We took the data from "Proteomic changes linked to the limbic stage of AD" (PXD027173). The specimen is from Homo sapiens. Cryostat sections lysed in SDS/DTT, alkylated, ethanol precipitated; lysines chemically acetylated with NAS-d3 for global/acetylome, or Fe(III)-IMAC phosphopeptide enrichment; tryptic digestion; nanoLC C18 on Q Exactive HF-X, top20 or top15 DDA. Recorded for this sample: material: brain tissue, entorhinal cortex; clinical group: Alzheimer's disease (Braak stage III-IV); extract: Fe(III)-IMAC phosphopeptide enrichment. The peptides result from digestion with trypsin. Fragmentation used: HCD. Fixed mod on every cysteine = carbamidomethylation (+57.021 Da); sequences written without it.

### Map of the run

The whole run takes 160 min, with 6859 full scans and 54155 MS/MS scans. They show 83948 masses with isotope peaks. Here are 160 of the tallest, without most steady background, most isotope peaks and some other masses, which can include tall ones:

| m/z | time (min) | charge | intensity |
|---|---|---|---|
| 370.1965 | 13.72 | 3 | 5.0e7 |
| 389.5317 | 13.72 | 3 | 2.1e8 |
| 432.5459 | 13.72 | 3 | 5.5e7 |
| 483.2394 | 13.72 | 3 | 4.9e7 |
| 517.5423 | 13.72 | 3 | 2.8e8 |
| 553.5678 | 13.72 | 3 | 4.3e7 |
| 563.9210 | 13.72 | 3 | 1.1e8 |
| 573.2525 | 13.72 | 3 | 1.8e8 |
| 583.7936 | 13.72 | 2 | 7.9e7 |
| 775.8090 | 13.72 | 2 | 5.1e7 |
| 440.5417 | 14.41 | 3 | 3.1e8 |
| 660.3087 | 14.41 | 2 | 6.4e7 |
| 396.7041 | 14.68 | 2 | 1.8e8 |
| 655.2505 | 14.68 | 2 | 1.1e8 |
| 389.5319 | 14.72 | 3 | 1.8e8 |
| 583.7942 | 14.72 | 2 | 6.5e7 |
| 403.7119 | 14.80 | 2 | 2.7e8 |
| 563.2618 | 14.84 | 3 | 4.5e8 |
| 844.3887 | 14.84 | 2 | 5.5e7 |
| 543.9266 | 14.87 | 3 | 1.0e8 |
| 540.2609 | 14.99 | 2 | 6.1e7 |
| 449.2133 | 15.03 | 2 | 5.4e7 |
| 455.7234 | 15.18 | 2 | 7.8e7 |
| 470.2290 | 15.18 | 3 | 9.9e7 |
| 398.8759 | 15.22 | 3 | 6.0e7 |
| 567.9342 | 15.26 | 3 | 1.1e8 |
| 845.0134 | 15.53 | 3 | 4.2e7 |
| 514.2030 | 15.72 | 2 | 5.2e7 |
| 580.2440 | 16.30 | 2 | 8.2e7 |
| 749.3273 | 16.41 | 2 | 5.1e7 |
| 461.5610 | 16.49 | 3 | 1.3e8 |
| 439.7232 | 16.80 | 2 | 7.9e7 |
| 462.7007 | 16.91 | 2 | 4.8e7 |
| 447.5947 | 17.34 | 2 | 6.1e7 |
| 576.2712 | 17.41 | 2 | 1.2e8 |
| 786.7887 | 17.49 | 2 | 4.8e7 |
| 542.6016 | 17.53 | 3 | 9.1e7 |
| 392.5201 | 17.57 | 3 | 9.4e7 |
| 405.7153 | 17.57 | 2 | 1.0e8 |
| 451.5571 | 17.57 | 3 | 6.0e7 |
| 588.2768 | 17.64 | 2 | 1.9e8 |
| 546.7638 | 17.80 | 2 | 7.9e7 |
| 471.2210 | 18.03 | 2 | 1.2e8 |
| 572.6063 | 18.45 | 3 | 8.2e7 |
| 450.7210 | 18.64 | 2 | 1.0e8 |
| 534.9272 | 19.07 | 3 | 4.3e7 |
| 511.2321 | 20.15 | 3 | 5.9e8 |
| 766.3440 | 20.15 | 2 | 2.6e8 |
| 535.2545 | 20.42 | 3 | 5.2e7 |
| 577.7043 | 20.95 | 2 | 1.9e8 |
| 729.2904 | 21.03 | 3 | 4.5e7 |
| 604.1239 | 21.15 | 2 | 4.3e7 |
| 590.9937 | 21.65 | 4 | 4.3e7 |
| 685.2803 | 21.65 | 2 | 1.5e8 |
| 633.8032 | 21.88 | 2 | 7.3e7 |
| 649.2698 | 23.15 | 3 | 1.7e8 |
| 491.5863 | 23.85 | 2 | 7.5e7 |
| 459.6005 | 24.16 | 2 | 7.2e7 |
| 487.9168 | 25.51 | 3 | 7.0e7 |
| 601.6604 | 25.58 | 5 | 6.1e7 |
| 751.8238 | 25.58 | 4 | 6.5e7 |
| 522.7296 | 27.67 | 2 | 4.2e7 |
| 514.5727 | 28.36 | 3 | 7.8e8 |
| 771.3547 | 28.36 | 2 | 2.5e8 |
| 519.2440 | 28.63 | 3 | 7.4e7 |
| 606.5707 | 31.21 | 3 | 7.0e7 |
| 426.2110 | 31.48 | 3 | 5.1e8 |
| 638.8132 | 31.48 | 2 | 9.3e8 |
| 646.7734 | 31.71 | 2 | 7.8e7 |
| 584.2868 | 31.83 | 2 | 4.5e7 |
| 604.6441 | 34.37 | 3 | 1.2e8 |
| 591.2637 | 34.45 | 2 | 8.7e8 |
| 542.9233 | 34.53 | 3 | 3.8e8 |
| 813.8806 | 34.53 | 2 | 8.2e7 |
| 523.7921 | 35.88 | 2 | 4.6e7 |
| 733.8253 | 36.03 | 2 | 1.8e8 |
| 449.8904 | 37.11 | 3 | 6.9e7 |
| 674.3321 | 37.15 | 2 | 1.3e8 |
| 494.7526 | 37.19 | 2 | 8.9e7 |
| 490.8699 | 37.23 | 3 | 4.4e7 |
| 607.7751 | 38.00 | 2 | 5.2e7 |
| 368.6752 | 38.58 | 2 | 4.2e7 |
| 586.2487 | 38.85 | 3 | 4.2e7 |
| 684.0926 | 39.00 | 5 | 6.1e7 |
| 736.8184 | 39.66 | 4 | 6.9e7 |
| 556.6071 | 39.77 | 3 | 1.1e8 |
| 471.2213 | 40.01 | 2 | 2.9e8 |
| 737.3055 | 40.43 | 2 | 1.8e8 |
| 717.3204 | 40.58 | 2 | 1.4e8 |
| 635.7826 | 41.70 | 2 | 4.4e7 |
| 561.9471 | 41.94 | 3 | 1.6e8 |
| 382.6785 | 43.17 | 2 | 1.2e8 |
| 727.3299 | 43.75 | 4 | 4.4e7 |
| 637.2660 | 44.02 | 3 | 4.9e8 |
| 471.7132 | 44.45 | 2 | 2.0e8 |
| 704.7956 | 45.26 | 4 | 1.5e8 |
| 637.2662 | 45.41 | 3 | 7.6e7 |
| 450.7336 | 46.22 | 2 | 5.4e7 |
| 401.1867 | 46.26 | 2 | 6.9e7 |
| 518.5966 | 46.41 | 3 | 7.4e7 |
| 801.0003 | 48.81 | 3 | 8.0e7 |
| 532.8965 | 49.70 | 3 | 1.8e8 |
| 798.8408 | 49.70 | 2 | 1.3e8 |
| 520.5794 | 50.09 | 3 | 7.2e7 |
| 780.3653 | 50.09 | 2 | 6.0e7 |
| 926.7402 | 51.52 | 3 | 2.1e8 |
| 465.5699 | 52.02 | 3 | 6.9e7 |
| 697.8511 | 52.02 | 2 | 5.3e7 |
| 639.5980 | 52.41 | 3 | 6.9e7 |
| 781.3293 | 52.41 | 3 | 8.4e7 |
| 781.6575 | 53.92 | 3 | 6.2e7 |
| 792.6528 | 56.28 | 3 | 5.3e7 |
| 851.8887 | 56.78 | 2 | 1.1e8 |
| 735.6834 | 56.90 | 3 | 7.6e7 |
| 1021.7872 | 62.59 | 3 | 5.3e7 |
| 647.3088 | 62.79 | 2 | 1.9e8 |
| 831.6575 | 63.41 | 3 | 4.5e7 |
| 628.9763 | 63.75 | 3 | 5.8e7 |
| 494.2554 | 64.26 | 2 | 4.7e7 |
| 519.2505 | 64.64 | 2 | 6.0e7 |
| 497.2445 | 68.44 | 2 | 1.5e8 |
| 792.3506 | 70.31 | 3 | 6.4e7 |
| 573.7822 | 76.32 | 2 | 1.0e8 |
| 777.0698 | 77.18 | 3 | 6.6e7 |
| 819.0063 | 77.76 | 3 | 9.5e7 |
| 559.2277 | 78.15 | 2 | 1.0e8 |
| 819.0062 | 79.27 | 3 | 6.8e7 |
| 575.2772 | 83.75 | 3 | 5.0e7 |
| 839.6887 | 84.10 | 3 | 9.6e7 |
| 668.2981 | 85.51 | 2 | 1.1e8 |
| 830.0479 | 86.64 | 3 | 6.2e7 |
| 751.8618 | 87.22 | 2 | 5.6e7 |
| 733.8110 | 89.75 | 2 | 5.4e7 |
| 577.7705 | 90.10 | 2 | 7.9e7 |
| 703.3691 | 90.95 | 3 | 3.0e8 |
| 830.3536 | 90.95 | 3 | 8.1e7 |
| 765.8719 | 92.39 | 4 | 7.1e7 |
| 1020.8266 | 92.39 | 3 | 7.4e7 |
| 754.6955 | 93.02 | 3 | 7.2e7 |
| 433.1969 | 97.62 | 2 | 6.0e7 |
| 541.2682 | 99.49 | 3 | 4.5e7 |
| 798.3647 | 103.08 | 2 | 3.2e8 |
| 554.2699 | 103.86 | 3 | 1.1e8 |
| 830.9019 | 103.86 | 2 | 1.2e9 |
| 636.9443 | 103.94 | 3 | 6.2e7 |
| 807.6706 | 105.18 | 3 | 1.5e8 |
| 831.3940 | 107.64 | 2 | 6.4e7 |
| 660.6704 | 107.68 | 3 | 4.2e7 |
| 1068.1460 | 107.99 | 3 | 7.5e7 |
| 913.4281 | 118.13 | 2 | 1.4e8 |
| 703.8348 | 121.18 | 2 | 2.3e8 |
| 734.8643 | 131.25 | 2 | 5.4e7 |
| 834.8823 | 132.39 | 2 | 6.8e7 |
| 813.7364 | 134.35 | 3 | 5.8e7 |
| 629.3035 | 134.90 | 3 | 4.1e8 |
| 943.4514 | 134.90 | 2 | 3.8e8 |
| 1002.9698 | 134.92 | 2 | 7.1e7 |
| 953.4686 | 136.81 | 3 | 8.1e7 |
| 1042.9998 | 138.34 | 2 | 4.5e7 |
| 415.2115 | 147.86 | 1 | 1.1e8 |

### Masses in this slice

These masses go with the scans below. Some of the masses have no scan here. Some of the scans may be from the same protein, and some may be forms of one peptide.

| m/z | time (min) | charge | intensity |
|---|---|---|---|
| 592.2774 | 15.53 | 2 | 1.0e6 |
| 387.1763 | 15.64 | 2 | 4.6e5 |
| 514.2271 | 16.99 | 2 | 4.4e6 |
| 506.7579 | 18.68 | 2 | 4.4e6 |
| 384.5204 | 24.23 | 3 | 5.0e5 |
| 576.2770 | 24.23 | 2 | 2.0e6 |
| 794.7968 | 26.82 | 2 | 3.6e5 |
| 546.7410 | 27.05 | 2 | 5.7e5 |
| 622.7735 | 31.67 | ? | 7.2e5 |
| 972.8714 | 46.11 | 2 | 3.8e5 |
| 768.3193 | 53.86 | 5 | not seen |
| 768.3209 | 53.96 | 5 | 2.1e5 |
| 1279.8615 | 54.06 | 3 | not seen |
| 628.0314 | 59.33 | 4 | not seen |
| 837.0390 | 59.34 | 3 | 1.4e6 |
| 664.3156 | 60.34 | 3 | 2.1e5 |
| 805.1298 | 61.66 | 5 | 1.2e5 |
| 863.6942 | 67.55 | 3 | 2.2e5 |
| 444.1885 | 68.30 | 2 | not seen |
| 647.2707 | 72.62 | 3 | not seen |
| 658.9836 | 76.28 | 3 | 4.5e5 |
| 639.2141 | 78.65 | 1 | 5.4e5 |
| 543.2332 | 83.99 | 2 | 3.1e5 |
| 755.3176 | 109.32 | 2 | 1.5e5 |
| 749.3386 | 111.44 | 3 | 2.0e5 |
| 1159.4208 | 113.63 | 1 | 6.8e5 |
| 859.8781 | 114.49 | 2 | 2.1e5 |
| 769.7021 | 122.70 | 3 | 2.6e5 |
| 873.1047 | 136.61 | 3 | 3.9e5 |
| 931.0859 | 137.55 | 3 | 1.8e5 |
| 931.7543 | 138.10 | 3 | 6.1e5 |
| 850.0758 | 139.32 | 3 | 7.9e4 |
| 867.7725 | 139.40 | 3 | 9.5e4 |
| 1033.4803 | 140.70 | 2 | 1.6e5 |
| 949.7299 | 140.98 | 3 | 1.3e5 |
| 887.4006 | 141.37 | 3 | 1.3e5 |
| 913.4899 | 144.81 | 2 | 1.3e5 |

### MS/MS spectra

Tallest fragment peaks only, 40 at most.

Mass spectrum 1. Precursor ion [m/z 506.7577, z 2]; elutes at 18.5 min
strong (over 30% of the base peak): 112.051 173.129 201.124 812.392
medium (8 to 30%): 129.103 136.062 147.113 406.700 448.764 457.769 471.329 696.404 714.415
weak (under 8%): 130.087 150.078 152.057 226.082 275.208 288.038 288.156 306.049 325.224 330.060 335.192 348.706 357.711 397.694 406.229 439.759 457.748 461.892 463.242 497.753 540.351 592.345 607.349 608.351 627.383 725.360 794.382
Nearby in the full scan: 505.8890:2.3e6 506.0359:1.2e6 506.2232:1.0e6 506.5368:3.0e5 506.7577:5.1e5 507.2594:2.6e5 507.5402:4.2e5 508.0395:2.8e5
Likeliest peptide: SLSSS(+79.97)PVKK
Estimated probability: 0.90
Lower-ranked matches: SLSS(+79.97)SPVKK, probability 0.10
Positional isomers that this scan does not fully resolve.
Marked peaks (first sequence): 147.113 y1, 275.208 y2, 471.329 y4, 725.360 y6, 812.392 y7, 406.700 y7^2, 463.242 y8^2, 201.124 b2, 288.156 b3, 129.103 y1-H2O, 130.087 y1-NH3, 540.351 y5-H3PO4, 627.383 y6-H3PO4, 714.415 y7-H3PO4, 794.382 y7-H2O, 357.711 y7-H3PO4^2, 397.694 y7-H2O^2, 173.129 a2, 457.769 precursor-H3PO4^2, 497.753 precursor-H2O^2, 325.224 internal-PVK

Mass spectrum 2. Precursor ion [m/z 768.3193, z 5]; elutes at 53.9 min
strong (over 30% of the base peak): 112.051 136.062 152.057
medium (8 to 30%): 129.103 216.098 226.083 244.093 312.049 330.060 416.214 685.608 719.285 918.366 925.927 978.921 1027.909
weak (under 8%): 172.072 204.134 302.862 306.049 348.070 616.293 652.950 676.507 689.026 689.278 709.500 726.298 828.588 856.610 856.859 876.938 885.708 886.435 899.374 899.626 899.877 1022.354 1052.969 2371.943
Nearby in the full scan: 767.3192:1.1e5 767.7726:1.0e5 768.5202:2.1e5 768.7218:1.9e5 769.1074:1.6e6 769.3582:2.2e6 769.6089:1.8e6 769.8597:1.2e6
Likeliest peptide: NEGNLENEGKPEDEVEPDDEGKS(+79.97)DEEEKPDAEGK
Estimated probability: 0.60
Marked peaks: 204.134 y2, 616.293 y6, 1027.909 y18^2, 685.608 y18^3, 918.366 y24^3, 244.093 b2, 129.103 y1-H2O, 978.921 y18-H3PO4^2, 226.083 b2-H2O, 216.098 a2

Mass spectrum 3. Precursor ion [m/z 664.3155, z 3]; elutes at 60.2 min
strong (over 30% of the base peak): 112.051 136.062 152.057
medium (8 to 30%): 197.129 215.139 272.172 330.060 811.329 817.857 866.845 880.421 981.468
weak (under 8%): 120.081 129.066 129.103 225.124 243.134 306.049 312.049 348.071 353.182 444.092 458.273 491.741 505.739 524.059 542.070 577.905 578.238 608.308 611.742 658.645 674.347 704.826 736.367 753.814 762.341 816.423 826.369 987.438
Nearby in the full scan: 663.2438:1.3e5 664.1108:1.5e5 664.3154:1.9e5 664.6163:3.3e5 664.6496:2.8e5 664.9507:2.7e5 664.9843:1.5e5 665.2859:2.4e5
Likeliest peptide: KKS(+79.97)PDFNLTGSQSNM(+15.99)LK
Estimated probability: 0.90
Marked peaks: 608.308 y5, 736.367 y6, 880.421 y8, 981.468 y9, 129.103 b2^2, 505.739 b8^2, 816.423 y8-CH4SO, 658.645 precursor-NH3^3, 120.081 immonium F

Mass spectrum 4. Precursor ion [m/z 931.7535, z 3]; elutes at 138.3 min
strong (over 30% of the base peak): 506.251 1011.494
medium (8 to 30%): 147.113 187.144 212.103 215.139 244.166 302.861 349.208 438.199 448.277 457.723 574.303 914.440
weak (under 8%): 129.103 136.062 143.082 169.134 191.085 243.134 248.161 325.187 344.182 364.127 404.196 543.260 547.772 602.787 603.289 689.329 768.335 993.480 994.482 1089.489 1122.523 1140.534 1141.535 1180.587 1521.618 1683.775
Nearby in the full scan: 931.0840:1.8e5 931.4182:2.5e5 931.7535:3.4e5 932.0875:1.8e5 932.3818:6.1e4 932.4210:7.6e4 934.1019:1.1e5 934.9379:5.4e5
Likeliest peptide: ASS(+79.97)PVEELLTMEDEGNSDM(+15.99)LVVTTK as its M+2 isotope
Estimated probability: 0.40
Lower-ranked matches: AS(+79.97)SPVEELLTMEDEGNSDM(+15.99)LVVTTK as its M+2 isotope, probability 0.10
Positional isomers that this scan does not fully resolve.
Marked peaks (first sequence): 147.113 y1, 248.161 y2, 349.208 y3, 448.277 y4, 1180.587 y11, 129.103 y1-H2O, 1089.489 b10-H2O

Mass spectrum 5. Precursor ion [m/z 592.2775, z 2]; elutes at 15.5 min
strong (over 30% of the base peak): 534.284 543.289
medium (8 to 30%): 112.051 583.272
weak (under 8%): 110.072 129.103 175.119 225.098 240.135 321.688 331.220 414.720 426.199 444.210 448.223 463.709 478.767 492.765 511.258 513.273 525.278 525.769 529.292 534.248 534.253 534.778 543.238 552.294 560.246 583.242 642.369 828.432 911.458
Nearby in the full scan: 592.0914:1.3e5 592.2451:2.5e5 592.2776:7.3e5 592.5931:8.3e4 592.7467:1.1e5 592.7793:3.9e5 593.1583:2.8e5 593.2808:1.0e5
Likeliest peptide: EKADS(+79.97)IERR
Estimated probability: 0.99
Marked peaks: 175.119 y1, 331.220 y2, 463.709 y7^2, 444.210 b4, 642.369 y5-H3PO4, 321.688 y5-H3PO4^2, 828.432 y7-H3PO4, 414.720 y7-H3PO4^2, 478.767 y8-H3PO4^2, 240.135 b2-H2O, 426.199 b4-H2O, 911.458 b8-H3PO4, 543.289 precursor-H3PO4^2, 583.272 precursor-H2O^2

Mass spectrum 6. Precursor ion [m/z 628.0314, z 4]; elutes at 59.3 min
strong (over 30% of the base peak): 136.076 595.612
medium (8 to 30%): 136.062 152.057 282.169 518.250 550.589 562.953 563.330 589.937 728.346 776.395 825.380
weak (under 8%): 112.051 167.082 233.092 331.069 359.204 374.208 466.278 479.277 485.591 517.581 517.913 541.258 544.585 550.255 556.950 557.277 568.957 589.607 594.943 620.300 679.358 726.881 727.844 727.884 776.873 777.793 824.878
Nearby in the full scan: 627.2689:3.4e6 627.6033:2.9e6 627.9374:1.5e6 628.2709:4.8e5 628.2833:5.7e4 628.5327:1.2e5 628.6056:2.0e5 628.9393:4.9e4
Likeliest peptide: S(+79.97)SSAASSDDEREPPGPPGAAPPPPR
Estimated probability: 0.20
Lower-ranked matches: SS(+79.97)SAASSDDEREPPGPPGAAPPPPR, probability 0.10; SSS(+79.97)AASSDDEREPPGPPGAAPPPPR, probability 0.10; SSSAAS(+79.97)SDDEREPPGPPGAAPPPPR, probability 0.10
Positional isomers that this scan does not fully resolve.
Marked peaks (first sequence): 466.278 y4, 563.330 y5, 282.169 y5^2

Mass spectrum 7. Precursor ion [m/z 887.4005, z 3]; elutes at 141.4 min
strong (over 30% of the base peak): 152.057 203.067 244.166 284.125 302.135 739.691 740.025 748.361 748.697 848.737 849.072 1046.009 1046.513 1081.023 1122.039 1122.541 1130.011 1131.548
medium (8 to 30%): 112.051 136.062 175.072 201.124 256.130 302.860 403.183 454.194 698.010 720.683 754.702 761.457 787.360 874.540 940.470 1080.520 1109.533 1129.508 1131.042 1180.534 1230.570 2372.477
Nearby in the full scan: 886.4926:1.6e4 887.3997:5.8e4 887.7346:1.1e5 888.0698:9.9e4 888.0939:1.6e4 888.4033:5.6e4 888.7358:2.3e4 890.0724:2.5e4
Likeliest peptide: DSVTS(+79.97)PDM(+15.99)DEITHDFLYILQPK
Estimated probability: 0.85
Marked peaks: 244.166 y2, 761.457 y6, 874.540 y7, 1046.009 y17^2, 1129.508 y18^2, 203.067 b2, 302.135 b3, 403.183 b4, 1080.520 y18-H3PO4^2, 1131.042 y19-H3PO4^2, 284.125 b3-H2O, 175.072 a2, 1046.513 y17^2 isotope, 1081.023 y18-H3PO4^2 isotope, 1130.011 y18^2 isotope, 1131.548 y19-H3PO4^2 isotope

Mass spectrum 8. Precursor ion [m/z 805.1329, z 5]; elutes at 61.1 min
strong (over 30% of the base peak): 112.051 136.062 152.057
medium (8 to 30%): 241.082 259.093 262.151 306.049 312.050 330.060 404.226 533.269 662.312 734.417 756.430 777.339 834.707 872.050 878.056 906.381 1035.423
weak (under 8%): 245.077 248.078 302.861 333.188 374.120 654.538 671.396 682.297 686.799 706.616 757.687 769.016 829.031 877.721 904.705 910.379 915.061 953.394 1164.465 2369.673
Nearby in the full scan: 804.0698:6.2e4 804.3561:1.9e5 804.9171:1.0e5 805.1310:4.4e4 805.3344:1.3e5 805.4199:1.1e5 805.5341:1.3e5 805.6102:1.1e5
Likeliest peptide: QGEDLAHVQHPTGAGPHAQEEDS(+79.97)QEEEEEDEEAASR
Estimated probability: 0.65
Lower-ranked matches: QGEDLAHVQHPT(+79.97)GAGPHAQEEDSQEEEEEDEEAASR, probability 0.25
Positional isomers that this scan does not fully resolve.
Marked peaks (first sequence): 262.151 y2, 333.188 y3, 404.226 y4, 533.269 y5, 662.312 y6, 777.339 y7, 906.381 y8, 1035.423 y9, 1164.465 y10, 769.016 b22^3, 910.379 b25^3, 953.394 b26^3

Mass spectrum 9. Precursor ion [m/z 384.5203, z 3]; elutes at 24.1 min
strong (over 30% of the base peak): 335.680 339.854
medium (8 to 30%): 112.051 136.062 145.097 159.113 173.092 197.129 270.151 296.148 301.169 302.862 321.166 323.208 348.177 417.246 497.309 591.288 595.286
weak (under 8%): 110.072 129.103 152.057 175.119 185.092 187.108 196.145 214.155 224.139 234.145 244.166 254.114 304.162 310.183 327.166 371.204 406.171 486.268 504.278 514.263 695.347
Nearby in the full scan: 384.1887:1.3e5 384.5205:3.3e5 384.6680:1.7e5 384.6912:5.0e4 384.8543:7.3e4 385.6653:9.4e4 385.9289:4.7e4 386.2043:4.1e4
Likeliest peptide: QLVSSS(+79.97)VHSK
Estimated probability: 0.65
Lower-ranked matches: QLVS(+79.97)SSVHSK, probability 0.15; QLVSS(+79.97)SVHSK, probability 0.10
Positional isomers that this scan does not fully resolve.
Marked peaks (first sequence): 234.145 y2, 371.204 y3, 406.171 y7^2, 129.103 y1-H2O, 270.151 y5-H3PO4^2, 224.139 b2-H2O, 323.208 b3-H2O, 214.155 a2, 110.072 immonium H

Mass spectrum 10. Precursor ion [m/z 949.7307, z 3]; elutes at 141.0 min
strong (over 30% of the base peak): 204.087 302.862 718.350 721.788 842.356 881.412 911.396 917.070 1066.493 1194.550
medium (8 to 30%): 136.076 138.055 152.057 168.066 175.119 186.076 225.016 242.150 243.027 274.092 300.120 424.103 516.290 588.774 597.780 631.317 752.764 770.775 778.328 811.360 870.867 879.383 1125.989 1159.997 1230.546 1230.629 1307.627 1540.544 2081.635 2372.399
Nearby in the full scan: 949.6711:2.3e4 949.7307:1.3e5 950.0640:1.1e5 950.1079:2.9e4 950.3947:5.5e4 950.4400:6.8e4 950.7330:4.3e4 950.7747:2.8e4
Likeliest peptide: S(+79.97)STLS(+79.97)PTDFDSLEIQGQYSDINNR
Estimated probability: 0.30
Lower-ranked matches: SS(+79.97)TLS(+79.97)PTDFDSLEIQGQYSDINNR, probability 0.10; SSTLS(+79.97)PTDFDS(+79.97)LEIQGQYSDINNR, probability 0.10; S(+79.97)STLSPTDFDS(+79.97)LEIQGQYSDINNR, probability 0.05
Positional isomers that this scan does not fully resolve.
Marked peaks (first sequence): 175.119 y1, 516.290 y4, 631.317 y5, 718.350 y6, 881.412 y7, 1066.493 y9, 1194.550 y10, 597.780 y10^2, 1307.627 y11, 1540.544 b13, 588.774 y10-H2O^2, 917.070 precursor-H3PO4^3, 242.150 internal-IQ, 136.076 immonium Y

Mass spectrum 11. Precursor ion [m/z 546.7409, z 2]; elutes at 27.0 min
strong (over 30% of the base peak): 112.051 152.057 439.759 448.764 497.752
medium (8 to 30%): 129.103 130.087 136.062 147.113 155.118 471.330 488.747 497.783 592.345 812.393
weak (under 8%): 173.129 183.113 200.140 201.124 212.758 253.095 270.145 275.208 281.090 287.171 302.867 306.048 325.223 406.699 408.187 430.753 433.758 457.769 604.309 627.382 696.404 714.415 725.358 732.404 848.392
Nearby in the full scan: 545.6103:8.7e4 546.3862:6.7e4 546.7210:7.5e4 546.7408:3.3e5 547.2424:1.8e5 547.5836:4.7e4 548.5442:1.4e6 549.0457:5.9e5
Compared with scan 1, the neutral mass is about 79.97 Da heavier. Shared peaks include that scan's y1, y2, y4, y6, y7 and y7^2. Shifted by that mass: that scan's b2 to 281.090.
Likeliest peptide: S(+79.97)LSSS(+79.97)PVKK
Estimated probability: 0.70
Lower-ranked matches: S(+79.97)LSS(+79.97)SPVKK, probability 0.30
Positional isomers that this scan does not fully resolve.
Marked peaks (first sequence): 147.113 y1, 275.208 y2, 471.330 y4, 725.358 y6, 812.393 y7, 406.699 y7^2, 281.090 b2, 129.103 y1-H2O, 130.087 y1-NH3, 627.382 y6-H3PO4, 714.415 y7-H3PO4, 183.113 b2-H3PO4, 270.145 b3-H3PO4, 848.392 b8-H3PO4, 253.095 a2, 497.752 precursor-H3PO4^2, 325.223 internal-PVK

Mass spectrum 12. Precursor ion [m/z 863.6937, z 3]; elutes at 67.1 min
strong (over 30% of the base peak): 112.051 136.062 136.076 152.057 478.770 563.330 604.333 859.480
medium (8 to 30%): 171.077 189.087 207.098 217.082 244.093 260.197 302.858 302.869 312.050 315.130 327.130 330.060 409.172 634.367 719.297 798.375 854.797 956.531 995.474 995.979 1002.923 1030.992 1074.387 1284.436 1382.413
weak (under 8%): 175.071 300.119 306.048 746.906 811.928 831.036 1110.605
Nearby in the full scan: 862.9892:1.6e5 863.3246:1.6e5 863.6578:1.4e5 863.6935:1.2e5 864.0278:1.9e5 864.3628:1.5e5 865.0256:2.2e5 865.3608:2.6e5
Likeliest peptide: SSSAAS(+79.97)S(+79.97)DDEREPPGPPGAAPPPPR
Estimated probability: 0.35
Lower-ranked matches: SSS(+79.97)AAS(+79.97)SDDEREPPGPPGAAPPPPR, probability 0.25; SSS(+79.97)AASS(+79.97)DDEREPPGPPGAAPPPPR, probability 0.20
Positional isomers that this scan does not fully resolve.
Marked peaks (first sequence): 563.330 y5, 634.367 y6, 859.480 y9, 956.531 y10, 478.770 y10^2, 1110.605 y12, 604.333 y13^2, 746.906 y15^2, 175.071 b2, 1382.413 b12, 244.093 b3-H2O, 315.130 b4-H2O, 1284.436 b12-H3PO4, 831.036 precursor-H3PO4^3

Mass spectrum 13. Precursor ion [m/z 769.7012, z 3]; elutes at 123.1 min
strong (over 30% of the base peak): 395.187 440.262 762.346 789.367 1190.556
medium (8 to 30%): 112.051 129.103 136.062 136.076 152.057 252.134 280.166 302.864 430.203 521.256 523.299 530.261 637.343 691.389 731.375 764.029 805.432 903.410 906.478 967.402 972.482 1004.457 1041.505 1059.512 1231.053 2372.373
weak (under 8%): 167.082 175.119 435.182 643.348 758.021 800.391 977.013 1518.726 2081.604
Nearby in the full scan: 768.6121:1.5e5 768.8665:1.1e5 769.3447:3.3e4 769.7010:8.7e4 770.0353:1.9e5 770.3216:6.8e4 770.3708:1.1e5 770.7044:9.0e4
Likeliest peptide: KSDCTGLPLSMLTNPAT(+79.97)PPAR
Estimated probability: 0.99
Marked peaks: 175.119 y1, 440.262 y4, 789.367 y7, 395.187 y7^2, 903.410 y8, 1004.457 y9, 762.346 b7, 430.203 b8^2, 972.482 b9, 1059.512 b10, 530.261 b10^2, 1190.556 b11, 1518.726 b14, 523.299 y5-H3PO4, 691.389 y7-H3PO4, 805.432 y8-H3PO4, 906.478 y9-H3PO4, 1041.505 b10-H2O, 521.256 b10-H2O^2, 764.029 precursor-NH3^3, 643.348 internal-PLSMLT

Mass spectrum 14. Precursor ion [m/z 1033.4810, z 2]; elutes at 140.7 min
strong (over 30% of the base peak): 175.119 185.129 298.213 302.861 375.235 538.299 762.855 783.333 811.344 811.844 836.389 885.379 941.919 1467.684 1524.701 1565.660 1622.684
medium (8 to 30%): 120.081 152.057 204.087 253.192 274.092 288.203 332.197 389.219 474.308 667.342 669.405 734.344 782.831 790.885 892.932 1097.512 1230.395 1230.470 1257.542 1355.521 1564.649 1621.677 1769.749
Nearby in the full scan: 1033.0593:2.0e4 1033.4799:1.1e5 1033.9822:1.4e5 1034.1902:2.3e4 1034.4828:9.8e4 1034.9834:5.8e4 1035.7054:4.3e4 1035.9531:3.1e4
Likeliest peptide: LAIFGPLCCS(+79.97)SLEYSIR
Estimated probability: 0.55
Lower-ranked matches: LAIFGPLCCSS(+79.97)LEYSIR, probability 0.40
Positional isomers that this scan does not fully resolve.
Marked peaks (first sequence): 175.119 y1, 288.203 y2, 375.235 y3, 538.299 y4, 667.342 y5, 1564.649 y12, 782.831 y12^2, 1621.677 y13, 811.344 y13^2, 185.129 b2, 298.213 b3, 332.197 internal-AIF, 389.219 internal-AIFG, 120.081 immonium F, 811.844 y13^2 isotope

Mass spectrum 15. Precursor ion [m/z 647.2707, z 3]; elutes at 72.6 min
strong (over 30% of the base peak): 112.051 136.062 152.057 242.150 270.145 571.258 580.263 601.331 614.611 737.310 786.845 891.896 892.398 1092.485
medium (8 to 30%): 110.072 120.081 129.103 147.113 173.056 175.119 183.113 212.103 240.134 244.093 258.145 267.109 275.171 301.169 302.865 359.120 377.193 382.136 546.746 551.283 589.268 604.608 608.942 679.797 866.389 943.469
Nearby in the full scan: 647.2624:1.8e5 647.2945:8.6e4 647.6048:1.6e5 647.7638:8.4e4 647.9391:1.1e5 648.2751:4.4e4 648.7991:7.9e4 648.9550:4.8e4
Likeliest peptide: S(+79.97)SLVDEHPEDAEFEQK
Estimated probability: 0.60
Lower-ranked matches: SS(+79.97)LVDEHPEDAEFEQK, probability 0.40
Positional isomers that this scan does not fully resolve.
Marked peaks (first sequence): 147.113 y1, 275.171 y2, 551.283 y4, 866.389 y7, 1092.485 y9, 546.746 y9^2, 679.797 y11^2, 737.310 y12^2, 786.845 y13^2, 129.103 y1-H2O, 258.145 y2-NH3, 270.145 b3-H3PO4, 614.611 precursor-H3PO4^3, 382.136 internal-DEH, 110.072 immonium H, 120.081 immonium F

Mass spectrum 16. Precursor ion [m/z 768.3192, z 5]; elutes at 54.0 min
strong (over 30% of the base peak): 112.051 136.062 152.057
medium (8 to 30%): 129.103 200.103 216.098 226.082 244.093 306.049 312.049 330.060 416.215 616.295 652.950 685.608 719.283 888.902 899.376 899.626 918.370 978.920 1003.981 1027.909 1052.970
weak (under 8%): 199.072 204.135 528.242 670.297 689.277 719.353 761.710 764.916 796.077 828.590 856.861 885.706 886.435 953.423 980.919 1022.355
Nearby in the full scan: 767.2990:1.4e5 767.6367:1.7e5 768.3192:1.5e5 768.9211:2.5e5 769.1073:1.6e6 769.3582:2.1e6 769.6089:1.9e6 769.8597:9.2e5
Likeliest peptide: NEGNLENEGKPEDEVEPDDEGKS(+79.97)DEEEKPDAEGK
Estimated probability: 0.60
Marked peaks: 204.135 y2, 616.295 y6, 1027.909 y18^2, 685.608 y18^3, 918.370 y24^3, 244.093 b2, 528.242 b5, 129.103 y1-H2O, 978.920 y18-H3PO4^2, 226.082 b2-H2O, 216.098 a2, 764.916 precursor-NH3^5

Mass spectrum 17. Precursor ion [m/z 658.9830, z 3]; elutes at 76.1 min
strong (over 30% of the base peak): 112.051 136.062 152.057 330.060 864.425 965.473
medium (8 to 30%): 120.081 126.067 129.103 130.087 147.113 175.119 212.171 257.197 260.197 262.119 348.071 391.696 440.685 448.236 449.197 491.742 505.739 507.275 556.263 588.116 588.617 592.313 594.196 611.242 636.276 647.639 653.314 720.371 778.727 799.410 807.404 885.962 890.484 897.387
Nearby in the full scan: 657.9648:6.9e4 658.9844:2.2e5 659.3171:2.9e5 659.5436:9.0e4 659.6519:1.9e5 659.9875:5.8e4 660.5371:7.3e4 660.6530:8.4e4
Compared with scan 3, the neutral mass is about 16.00 Da lighter. Shared peaks include scan 3's b2^2 and b8^2. Shifted by that mass: that scan's y5 to 592.313, y6 to 720.371, y8 to 864.425, y9 to 965.473.
Likeliest peptide: KKS(+79.97)PDFNLTGSQSNMLK
Estimated probability: 0.99
Marked peaks: 147.113 y1, 260.197 y2, 592.313 y5, 720.371 y6, 807.404 y7, 864.425 y8, 965.473 y9, 257.197 b2, 129.103 b2^2, 636.276 b5, 897.387 b7, 449.197 b7^2, 505.739 b8^2, 556.263 b9^2, 130.087 y1-NH3, 799.410 b7-H3PO4, 440.685 b7-NH3^2, 507.275 b9-H3PO4^2, 653.314 precursor-NH3^3, 262.119 internal-FN, 120.081 immonium F

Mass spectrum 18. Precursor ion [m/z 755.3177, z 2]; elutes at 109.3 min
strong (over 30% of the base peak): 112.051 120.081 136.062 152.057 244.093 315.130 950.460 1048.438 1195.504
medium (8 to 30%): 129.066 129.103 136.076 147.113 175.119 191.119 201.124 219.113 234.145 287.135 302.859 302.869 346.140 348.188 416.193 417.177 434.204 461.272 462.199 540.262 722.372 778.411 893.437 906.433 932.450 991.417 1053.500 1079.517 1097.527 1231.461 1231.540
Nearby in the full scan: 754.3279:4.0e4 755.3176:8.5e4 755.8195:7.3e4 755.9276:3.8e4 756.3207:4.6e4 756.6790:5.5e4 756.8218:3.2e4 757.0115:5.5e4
Likeliest peptide: AGDAFGDTS(+79.97)FLNSK
Estimated probability: 0.60
Lower-ranked matches: AGDAFGDT(+79.97)SFLNSK, probability 0.35
Positional isomers that this scan does not fully resolve.
Marked peaks (first sequence): 147.113 y1, 234.145 y2, 348.188 y3, 461.272 y4, 991.417 y8, 1048.438 y9, 1195.504 y10, 129.066 b2, 244.093 b3, 315.130 b4, 462.199 b5, 129.103 y1-H2O, 778.411 y7-H3PO4, 893.437 y8-H3PO4, 950.460 y9-H3PO4, 1097.527 y10-H3PO4, 287.135 a4, 434.204 a5, 191.119 internal-AF-CO, 219.113 internal-AF, 120.081 immonium F

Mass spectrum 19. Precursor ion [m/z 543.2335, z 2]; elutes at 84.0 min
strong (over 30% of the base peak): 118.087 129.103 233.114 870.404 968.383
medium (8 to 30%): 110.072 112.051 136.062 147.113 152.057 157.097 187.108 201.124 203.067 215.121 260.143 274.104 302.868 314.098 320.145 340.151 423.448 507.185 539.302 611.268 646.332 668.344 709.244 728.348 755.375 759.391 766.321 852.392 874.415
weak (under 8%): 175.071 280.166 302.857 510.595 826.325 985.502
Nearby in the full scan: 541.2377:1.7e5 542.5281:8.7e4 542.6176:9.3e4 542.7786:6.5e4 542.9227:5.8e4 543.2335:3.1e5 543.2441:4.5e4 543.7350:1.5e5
Likeliest peptide: KMPS(+79.97)IESDV
Estimated probability: 0.99
Marked peaks: 118.087 y1, 233.114 y2, 320.145 y3, 826.325 y7, 260.143 b2, 766.321 b6, 968.383 b8, 728.348 y7-H3PO4, 539.302 b5-H3PO4, 668.344 b6-H3PO4, 755.375 b7-H3PO4, 870.404 b8-H3PO4, 175.071 internal-SD-CO, 203.067 internal-SD, 507.185 internal-PS(+79.97)IE, 709.244 internal-PS(+79.97)IESD

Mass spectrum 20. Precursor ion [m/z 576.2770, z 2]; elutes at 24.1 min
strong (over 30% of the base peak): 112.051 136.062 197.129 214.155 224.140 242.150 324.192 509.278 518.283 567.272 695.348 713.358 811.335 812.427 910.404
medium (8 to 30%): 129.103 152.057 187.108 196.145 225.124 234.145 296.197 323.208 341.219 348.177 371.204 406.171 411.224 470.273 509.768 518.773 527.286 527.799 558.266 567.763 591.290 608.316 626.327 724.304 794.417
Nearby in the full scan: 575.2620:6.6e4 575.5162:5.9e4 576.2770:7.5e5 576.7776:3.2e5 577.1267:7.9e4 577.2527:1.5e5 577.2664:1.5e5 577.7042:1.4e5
Likeliest peptide: QLVSSS(+79.97)VHSK
Estimated probability: 0.65
Lower-ranked matches: QLVSS(+79.97)SVHSK, probability 0.35
Positional isomers that this scan does not fully resolve.
Marked peaks (first sequence): 234.145 y2, 371.204 y3, 470.273 y4, 724.304 y6, 811.335 y7, 406.171 y7^2, 910.404 y8, 242.150 b2, 341.219 b3, 129.103 y1-H2O, 626.327 y6-H3PO4, 713.358 y7-H3PO4, 812.427 y8-H3PO4, 224.140 b2-H2O, 225.124 b2-NH3, 323.208 b3-H2O, 324.192 b3-NH3, 411.224 b4-NH3, 214.155 a2, 527.286 precursor-H3PO4^2, 567.272 precursor-H2O^2, 567.763 precursor-NH3^2, 187.108 internal-VS

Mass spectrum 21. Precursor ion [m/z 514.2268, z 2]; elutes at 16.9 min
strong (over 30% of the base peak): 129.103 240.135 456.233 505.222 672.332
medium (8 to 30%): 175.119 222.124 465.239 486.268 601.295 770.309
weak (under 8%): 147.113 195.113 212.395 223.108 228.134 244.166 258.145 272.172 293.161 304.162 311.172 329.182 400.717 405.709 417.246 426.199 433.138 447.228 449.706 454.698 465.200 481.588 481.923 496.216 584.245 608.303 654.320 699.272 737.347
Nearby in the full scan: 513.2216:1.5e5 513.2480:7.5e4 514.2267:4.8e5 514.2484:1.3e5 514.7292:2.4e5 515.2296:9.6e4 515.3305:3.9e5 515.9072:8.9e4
Likeliest peptide: EKADS(+79.97)IER
Estimated probability: 0.99
Marked peaks: 175.119 y1, 304.162 y2, 417.246 y3, 584.245 y4, 699.272 y5, 770.309 y6, 449.706 y7^2, 258.145 b2, 329.182 b3, 486.268 y4-H3PO4, 601.295 y5-H3PO4, 672.332 y6-H3PO4, 400.717 y7-H3PO4^2, 240.135 b2-H2O, 311.172 b3-H2O, 426.199 b4-H2O, 465.239 precursor-H3PO4^2, 505.222 precursor-H2O^2

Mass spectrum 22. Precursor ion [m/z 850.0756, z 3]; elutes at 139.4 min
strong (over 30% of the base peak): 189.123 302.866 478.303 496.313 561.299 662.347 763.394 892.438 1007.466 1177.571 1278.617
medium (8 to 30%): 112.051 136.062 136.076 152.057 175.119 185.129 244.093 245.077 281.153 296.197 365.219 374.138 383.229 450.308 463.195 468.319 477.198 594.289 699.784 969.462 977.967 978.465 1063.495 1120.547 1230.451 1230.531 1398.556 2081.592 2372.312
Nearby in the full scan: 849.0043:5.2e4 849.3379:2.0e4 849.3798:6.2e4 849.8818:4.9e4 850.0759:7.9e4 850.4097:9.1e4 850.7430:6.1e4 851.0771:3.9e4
Likeliest peptide: LS(+79.97)ISLPSYESLTGLDETTPTSTR
Estimated probability: 0.90
Lower-ranked matches: LSIS(+79.97)LPSYESLTGLDETTPTSTR, probability 0.10
Positional isomers that this scan does not fully resolve.
Marked peaks (first sequence): 175.119 y1, 561.299 y5, 281.153 y5^2, 662.347 y6, 763.394 y7, 892.438 y8, 1007.466 y9, 1120.547 y10, 1177.571 y11, 1278.617 y12, 977.967 y18^2, 594.289 b5, 969.462 y18-NH3^2, 296.197 b3-H3PO4, 383.229 b4-H3PO4, 463.195 b4-H2O, 496.313 b5-H3PO4, 245.077 internal-DE, 477.198 internal-PSYE, 136.076 immonium Y, 978.465 y18^2 isotope

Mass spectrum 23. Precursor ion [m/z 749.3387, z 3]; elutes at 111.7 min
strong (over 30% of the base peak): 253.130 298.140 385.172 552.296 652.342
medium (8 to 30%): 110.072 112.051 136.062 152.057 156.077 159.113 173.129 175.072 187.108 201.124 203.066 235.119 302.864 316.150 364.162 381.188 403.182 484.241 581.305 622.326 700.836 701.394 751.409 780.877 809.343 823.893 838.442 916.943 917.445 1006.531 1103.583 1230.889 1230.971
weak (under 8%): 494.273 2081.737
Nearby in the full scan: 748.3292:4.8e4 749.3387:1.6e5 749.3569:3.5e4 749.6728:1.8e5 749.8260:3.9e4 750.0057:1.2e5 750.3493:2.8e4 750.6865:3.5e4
Likeliest peptide: DSLSVSSNDAS(+79.97)PPASVASLQPH
Estimated probability: 0.90
Lower-ranked matches: DSLSVSS(+79.97)NDASPPASVASLQPH, probability 0.10
Positional isomers that this scan does not fully resolve.
Marked peaks (first sequence): 156.077 y1, 253.130 y2, 381.188 y3, 494.273 y4, 581.305 y5, 652.342 y6, 751.409 y7, 838.442 y8, 1006.531 y10, 1103.583 y11, 552.296 y11^2, 203.066 b2, 316.150 b3, 403.182 b4, 235.119 y2-H2O, 364.162 y3-NH3, 622.326 y13-H3PO4^2, 823.893 y17-H3PO4^2, 916.943 y19-H3PO4^2, 298.140 b3-H2O, 385.172 b4-H2O, 484.241 b5-H2O, 175.072 a2, 159.113 internal-SV-CO, 173.129 internal-SL-CO, 187.108 internal-SV, 201.124 internal-SL, 110.072 immonium H

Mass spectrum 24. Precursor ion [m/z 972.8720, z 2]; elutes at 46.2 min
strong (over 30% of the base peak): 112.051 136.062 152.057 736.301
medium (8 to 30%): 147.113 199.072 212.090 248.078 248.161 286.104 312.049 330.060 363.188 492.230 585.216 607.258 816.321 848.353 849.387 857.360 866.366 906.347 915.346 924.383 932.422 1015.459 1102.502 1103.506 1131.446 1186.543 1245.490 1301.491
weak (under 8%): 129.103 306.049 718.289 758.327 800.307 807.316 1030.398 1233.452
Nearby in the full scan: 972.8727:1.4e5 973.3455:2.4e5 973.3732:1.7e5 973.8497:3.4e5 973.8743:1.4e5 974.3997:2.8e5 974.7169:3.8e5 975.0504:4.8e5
Likeliest peptide: DSDDSAAT(+79.97)PQDETVEER
Estimated probability: 0.50
Lower-ranked matches: DSDDS(+79.97)AATPQDETVEER, probability 0.05
Positional isomers that this scan does not fully resolve.
Marked peaks (first sequence): 1102.502 y9, 915.346 y16^2, 866.366 y16-H3PO4^2, 906.347 y16-H2O^2

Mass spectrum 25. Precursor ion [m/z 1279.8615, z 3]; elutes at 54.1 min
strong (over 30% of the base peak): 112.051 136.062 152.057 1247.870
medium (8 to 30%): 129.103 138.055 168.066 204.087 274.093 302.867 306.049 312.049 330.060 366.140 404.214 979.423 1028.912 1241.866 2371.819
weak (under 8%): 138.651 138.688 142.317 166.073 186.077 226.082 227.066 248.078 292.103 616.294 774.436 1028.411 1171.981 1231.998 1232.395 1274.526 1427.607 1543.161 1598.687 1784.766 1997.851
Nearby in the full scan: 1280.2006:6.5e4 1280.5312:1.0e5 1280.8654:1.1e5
Likeliest peptide: NEGNLENEGKPEDEVEPDDEGKS(+79.97)DEEEKPDAEGK
Estimated probability: 0.60
Marked peaks: 404.214 y4, 616.294 y6, 1598.687 y14, 129.103 y1-H2O, 226.082 b2-H2O, 227.066 b2-NH3

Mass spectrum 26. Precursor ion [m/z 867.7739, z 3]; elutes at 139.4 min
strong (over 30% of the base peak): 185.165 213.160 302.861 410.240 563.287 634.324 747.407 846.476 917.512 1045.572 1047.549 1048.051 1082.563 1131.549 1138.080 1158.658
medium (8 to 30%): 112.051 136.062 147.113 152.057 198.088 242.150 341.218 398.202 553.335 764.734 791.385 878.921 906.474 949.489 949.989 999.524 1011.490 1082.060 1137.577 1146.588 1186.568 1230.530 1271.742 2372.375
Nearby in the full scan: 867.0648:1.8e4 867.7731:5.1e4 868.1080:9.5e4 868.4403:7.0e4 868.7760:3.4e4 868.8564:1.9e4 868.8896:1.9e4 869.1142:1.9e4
Likeliest peptide: VLQS(+79.97)PVSSEDHAILQAVIAGDLMK
Estimated probability: 0.99
Marked peaks: 147.113 y1, 563.287 y5, 634.324 y6, 747.407 y7, 846.476 y8, 917.512 y9, 1045.572 y10, 1158.658 y11, 1271.742 y12, 949.489 y18^2, 1047.549 y20^2, 213.160 b2, 341.218 b3, 1082.060 y21-H3PO4^2, 1186.568 y22-NH3^2, 410.240 b4-H3PO4, 185.165 a2, 242.150 internal-LQ, 949.989 y18^2 isotope

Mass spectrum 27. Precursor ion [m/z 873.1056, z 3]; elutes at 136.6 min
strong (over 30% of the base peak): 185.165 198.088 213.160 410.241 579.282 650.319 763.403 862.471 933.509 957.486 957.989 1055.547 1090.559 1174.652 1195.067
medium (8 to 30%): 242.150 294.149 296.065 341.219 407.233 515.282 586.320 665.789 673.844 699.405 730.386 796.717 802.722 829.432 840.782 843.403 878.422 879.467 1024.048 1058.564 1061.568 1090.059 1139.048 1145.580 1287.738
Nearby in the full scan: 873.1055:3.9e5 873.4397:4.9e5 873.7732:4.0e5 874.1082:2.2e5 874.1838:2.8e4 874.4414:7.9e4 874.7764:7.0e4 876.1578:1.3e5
Against scan 26, the neutral mass is about 16.00 Da heavier. The peaks in common include scan 26's b2 and b3. Moved by the same mass: scan 26's y5 to 579.282, y6 to 650.319, y7 to 763.403, y8 to 862.471, y9 to 933.509.
Likeliest peptide: VLQS(+79.97)PVSSEDHAILQAVIAGDLM(+15.99)K
Estimated probability: 0.99
Marked peaks: 294.149 y2, 407.233 y3, 579.282 y5, 650.319 y6, 763.403 y7, 862.471 y8, 933.509 y9, 1061.568 y10, 1174.652 y11, 1287.738 y12, 957.486 y18^2, 1055.547 y20^2, 1139.048 y21^2, 213.160 b2, 341.219 b3, 665.789 b12^2, 878.422 b16^2, 515.282 y5-CH4SO, 586.320 y6-CH4SO, 699.405 y7-CH4SO, 1090.059 y21-H3PO4^2, 410.241 b4-H3PO4, 829.432 b16-H3PO4^2, 185.165 a2, 242.150 internal-LQ, 296.065 internal-QS(+79.97), 957.989 y18^2 isotope, 1090.559 y21-H3PO4^2 isotope

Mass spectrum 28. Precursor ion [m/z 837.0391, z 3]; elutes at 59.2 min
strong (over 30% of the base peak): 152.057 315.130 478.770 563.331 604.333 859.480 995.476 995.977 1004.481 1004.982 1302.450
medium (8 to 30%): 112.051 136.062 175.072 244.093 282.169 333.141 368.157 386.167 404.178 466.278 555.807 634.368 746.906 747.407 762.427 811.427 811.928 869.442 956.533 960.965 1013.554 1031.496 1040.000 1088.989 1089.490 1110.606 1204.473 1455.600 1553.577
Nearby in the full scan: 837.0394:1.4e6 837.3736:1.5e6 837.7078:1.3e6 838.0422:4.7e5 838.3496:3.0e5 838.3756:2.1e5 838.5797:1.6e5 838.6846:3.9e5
Likeliest peptide: SSSAASS(+79.97)DDEREPPGPPGAAPPPPR
Estimated probability: 0.98
Marked peaks: 466.278 y4, 563.331 y5, 282.169 y5^2, 634.368 y6, 762.427 y8, 859.480 y9, 956.533 y10, 478.770 y10^2, 1013.554 y11, 1110.606 y12, 555.807 y12^2, 604.333 y13^2, 746.906 y15^2, 811.427 y16^2, 1088.989 y21^2, 175.072 b2, 333.141 b4, 404.178 b5, 1302.450 b12, 1553.577 b15, 960.965 y19-H3PO4^2, 1004.481 y20-H3PO4^2, 1040.000 y21-H3PO4^2, 244.093 b3-H2O, 315.130 b4-H2O, 386.167 b5-H2O, 1204.473 b12-H3PO4, 1455.600 b15-H3PO4, 747.407 y15^2 isotope, 811.928 y16^2 isotope, 1004.982 y20-H3PO4^2 isotope, 1089.490 y21^2 isotope

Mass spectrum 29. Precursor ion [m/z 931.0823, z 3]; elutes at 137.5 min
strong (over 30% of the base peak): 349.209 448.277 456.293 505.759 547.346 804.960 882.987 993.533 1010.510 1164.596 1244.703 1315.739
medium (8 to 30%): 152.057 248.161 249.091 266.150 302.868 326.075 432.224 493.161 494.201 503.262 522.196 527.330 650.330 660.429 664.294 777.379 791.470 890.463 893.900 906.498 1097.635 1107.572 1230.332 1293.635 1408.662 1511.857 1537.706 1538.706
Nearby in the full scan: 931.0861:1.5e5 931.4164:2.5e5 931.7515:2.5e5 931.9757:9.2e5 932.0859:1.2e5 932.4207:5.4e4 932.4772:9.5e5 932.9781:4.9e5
Likeliest peptide: ASS(+79.97)PVEELLTM(+15.99)EDEGNSDMLVVTTK
Estimated probability: 0.80
Lower-ranked matches: AS(+79.97)SPVEELLTM(+15.99)EDEGNSDMLVVTTK, probability 0.20
Positional isomers that this scan does not fully resolve.
Marked peaks (first sequence): 248.161 y2, 349.209 y3, 448.277 y4, 547.346 y5, 660.429 y6, 791.470 y7, 906.498 y8, 993.533 y9, 1107.572 y10, 1164.596 y11, 1293.635 y12, 1408.662 y13, 1537.706 y14, 326.075 b3, 522.196 b5, 494.201 a5, 493.161 internal-TM(+15.99)ED, 1538.706 y14 isotope

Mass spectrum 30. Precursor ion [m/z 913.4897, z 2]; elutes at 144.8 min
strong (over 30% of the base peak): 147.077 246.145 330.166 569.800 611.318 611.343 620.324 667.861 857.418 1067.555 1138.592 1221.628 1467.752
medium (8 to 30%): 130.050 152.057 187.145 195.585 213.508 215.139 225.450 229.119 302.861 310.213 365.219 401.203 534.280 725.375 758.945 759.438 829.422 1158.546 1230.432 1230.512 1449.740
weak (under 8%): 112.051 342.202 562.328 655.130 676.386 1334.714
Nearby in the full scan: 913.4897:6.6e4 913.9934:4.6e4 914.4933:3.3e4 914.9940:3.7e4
Likeliest peptide: IPVPSS(+79.97)PVPIATIDLVQ
Estimated probability: 0.70
Lower-ranked matches: IPVPS(+79.97)SPVPIATIDLVQ, probability 0.15
Positional isomers that this scan does not fully resolve.
Marked peaks (first sequence): 147.077 y1, 246.145 y2, 310.213 b3, 857.418 b8, 1067.555 b10, 1138.592 b11, 1467.752 b14, 130.050 y1-NH3, 229.119 y2-NH3, 342.202 y3-NH3, 1221.628 b12-H2O, 1334.714 b13-H2O, 1449.740 b14-H2O, 829.422 a8, 187.145 internal-TI-CO, 215.139 internal-TI, 330.166 internal-TID, 401.203 internal-ATID, 611.343 internal-PIATID

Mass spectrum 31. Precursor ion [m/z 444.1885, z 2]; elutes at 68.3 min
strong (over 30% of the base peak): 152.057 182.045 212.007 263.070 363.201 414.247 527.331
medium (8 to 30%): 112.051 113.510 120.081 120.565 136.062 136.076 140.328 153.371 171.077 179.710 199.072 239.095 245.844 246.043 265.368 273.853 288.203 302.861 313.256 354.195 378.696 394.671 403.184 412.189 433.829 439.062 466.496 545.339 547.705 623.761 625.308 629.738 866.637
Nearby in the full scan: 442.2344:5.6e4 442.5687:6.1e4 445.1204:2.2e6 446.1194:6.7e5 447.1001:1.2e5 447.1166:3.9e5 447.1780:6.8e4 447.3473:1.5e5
Likeliest peptide: DM(+15.99)LGS(+79.97)LR
Estimated probability: 0.99
Marked peaks: 288.203 y2, 625.308 y5, 263.070 b2, 414.247 y4-H3PO4, 527.331 y5-H3PO4, 199.072 b2-CH4SO, 412.189 precursor-CH4SO^2

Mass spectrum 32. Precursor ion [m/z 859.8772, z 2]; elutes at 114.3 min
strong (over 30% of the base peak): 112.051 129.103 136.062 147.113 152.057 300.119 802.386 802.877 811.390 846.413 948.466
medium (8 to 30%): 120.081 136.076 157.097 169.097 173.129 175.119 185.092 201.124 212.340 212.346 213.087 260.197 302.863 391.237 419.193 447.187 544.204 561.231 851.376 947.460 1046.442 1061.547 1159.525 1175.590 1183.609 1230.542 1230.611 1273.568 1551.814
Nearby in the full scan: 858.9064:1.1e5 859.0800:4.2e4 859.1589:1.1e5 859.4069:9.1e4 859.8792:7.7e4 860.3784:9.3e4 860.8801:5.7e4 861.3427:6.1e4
Likeliest peptide: SPDFNLTGSQS(+79.97)NMLK
Estimated probability: 0.50
Lower-ranked matches: SPDFNLTGS(+79.97)QSNMLK, probability 0.45
Positional isomers that this scan does not fully resolve.
Marked peaks (first sequence): 147.113 y1, 260.197 y2, 391.237 y3, 185.092 b2, 300.119 b3, 447.187 b4, 561.231 b5, 129.103 y1-H2O, 846.413 y8-H3PO4, 947.460 y9-H3PO4, 544.204 b5-NH3, 1230.542 b12-H3PO4, 157.097 a2, 419.193 a4, 120.081 immonium F

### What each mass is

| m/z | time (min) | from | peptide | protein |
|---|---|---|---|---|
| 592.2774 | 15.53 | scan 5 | EKADS(+79.97)IERR | SPTBN2 |
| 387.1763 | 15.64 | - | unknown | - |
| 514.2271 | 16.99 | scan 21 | EKADS(+79.97)IER | SPTBN2 |
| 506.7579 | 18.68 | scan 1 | SLSSS(+79.97)PVKK (site uncertain) | CDC42EP4 |
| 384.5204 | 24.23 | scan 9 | QLVSSS(+79.97)VHSK (site uncertain) | CDC42EP4 |
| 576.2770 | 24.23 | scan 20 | QLVSSS(+79.97)VHSK (site uncertain) | CDC42EP4 |
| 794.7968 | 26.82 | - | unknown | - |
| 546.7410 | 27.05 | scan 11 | S(+79.97)LSSS(+79.97)PVKK (site uncertain) | CDC42EP4 |
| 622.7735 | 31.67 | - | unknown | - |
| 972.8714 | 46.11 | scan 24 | DSDDSAAT(+79.97)PQDETVEER (uncertain) | TRIO, if the peptide is right |
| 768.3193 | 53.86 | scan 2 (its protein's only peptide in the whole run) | NEGNLENEGKPEDEVEPDDEGKS(+79.97)DEEEKPDAEGK (uncertain) | TCEAL6, if the peptide is right (rests on one peptide) |
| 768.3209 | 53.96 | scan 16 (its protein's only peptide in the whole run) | NEGNLENEGKPEDEVEPDDEGKS(+79.97)DEEEKPDAEGK (uncertain) | TCEAL6, if the peptide is right (rests on one peptide) |
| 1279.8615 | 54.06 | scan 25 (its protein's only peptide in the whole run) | NEGNLENEGKPEDEVEPDDEGKS(+79.97)DEEEKPDAEGK (uncertain) | TCEAL6, if the peptide is right (rests on one peptide) |
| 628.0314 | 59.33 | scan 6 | S(+79.97)SSAASSDDEREPPGPPGAAPPPPR (only a guess) | PGBD5, if the peptide is right |
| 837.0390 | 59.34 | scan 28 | SSSAASS(+79.97)DDEREPPGPPGAAPPPPR | PGBD5 |
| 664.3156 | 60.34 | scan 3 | KKS(+79.97)PDFNLTGSQSNM(+15.99)LK | GRIN2A |
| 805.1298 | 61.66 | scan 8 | QGEDLAHVQHPTGAGPHAQEEDS(+79.97)QEEEEEDEEAASR (site uncertain) | TMEM51 |
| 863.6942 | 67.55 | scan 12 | SSSAAS(+79.97)S(+79.97)DDEREPPGPPGAAPPPPR (only a guess) | PGBD5, if the peptide is right |
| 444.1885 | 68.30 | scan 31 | DM(+15.99)LGS(+79.97)LR | CDC42EP4 |
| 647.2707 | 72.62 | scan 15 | S(+79.97)SLVDEHPEDAEFEQK (site uncertain) | PCM1 |
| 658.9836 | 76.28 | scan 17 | KKS(+79.97)PDFNLTGSQSNMLK | GRIN2A |
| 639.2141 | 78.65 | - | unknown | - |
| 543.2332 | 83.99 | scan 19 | KMPS(+79.97)IESDV | GRIN2A |
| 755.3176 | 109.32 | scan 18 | AGDAFGDTS(+79.97)FLNSK (site uncertain) | CDC42EP4 |
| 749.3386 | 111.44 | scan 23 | DSLSVSSNDAS(+79.97)PPASVASLQPH (site uncertain) | TRIO |
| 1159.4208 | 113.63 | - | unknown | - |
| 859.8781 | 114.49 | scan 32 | SPDFNLTGSQS(+79.97)NMLK (site uncertain) | GRIN2A |
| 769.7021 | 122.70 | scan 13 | KSDCTGLPLSMLTNPAT(+79.97)PPAR | PGBD5 |
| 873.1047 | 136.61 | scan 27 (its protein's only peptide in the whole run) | VLQS(+79.97)PVSSEDHAILQAVIAGDLM(+15.99)K | DGKI (rests on one peptide) |
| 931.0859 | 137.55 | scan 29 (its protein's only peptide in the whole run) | ASS(+79.97)PVEELLTM(+15.99)EDEGNSDMLVVTTK (site uncertain) | TAX1BP1 (rests on one peptide) |
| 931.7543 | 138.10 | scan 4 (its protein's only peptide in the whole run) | ASS(+79.97)PVEELLTMEDEGNSDM(+15.99)LVVTTK as its M+2 isotope (only a guess) | TAX1BP1, if the peptide is right (rests on one peptide) |
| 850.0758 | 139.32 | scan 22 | LS(+79.97)ISLPSYESLTGLDETTPTSTR (site uncertain) | TMEM51 |
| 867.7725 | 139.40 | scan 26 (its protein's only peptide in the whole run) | VLQS(+79.97)PVSSEDHAILQAVIAGDLMK | DGKI (rests on one peptide) |
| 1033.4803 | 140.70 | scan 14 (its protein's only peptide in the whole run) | LAIFGPLCCS(+79.97)SLEYSIR (site uncertain) | UNC5C (rests on one peptide) |
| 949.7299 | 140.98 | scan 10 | S(+79.97)STLS(+79.97)PTDFDSLEIQGQYSDINNR (only a guess) | SPTBN2, if the peptide is right |
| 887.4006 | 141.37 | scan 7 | DSVTS(+79.97)PDM(+15.99)DEITHDFLYILQPK | a variant or close relative of GAPVD1 |
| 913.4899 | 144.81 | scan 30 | IPVPSS(+79.97)PVPIATIDLVQ (site uncertain) | MFSD6 |

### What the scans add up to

- Scans 1, 9, 11, 18, 20 and 31: 4 peptides of Cdc42 effector protein 4 (CDC42EP4, Q9H3Q1). These scans cover residues 6-15, 43-56, 101-107 and 138-146 of its 356 residues.
- Scans 3, 17, 19 and 32: 3 peptides of Glutamate receptor ionotropic, NMDA 2A (GRIN2A, Q12879). These scans cover residues 880-896 and 1456-1464 of its 1464 residues.
- Scans 5 and 21: 2 peptides of Spectrin beta chain, non-erythrocytic 2 (SPTBN2, O15020). These scans cover residues 1251-1259 of its 2390 residues. Scan 10 may belong here too.
- Scans 8 and 22: 2 peptides of Transmembrane protein 51 (TMEM51, Q9NW97). These scans cover residues 93-128 and 154-176 of its 253 residues.
- Scans 13 and 28: 2 peptides of PiggyBac transposable element-derived protein 5 (PGBD5, Q8N414). These scans cover residues 54-78 and 370-390 of its 524 residues. Scans 6 and 12 may belong here too.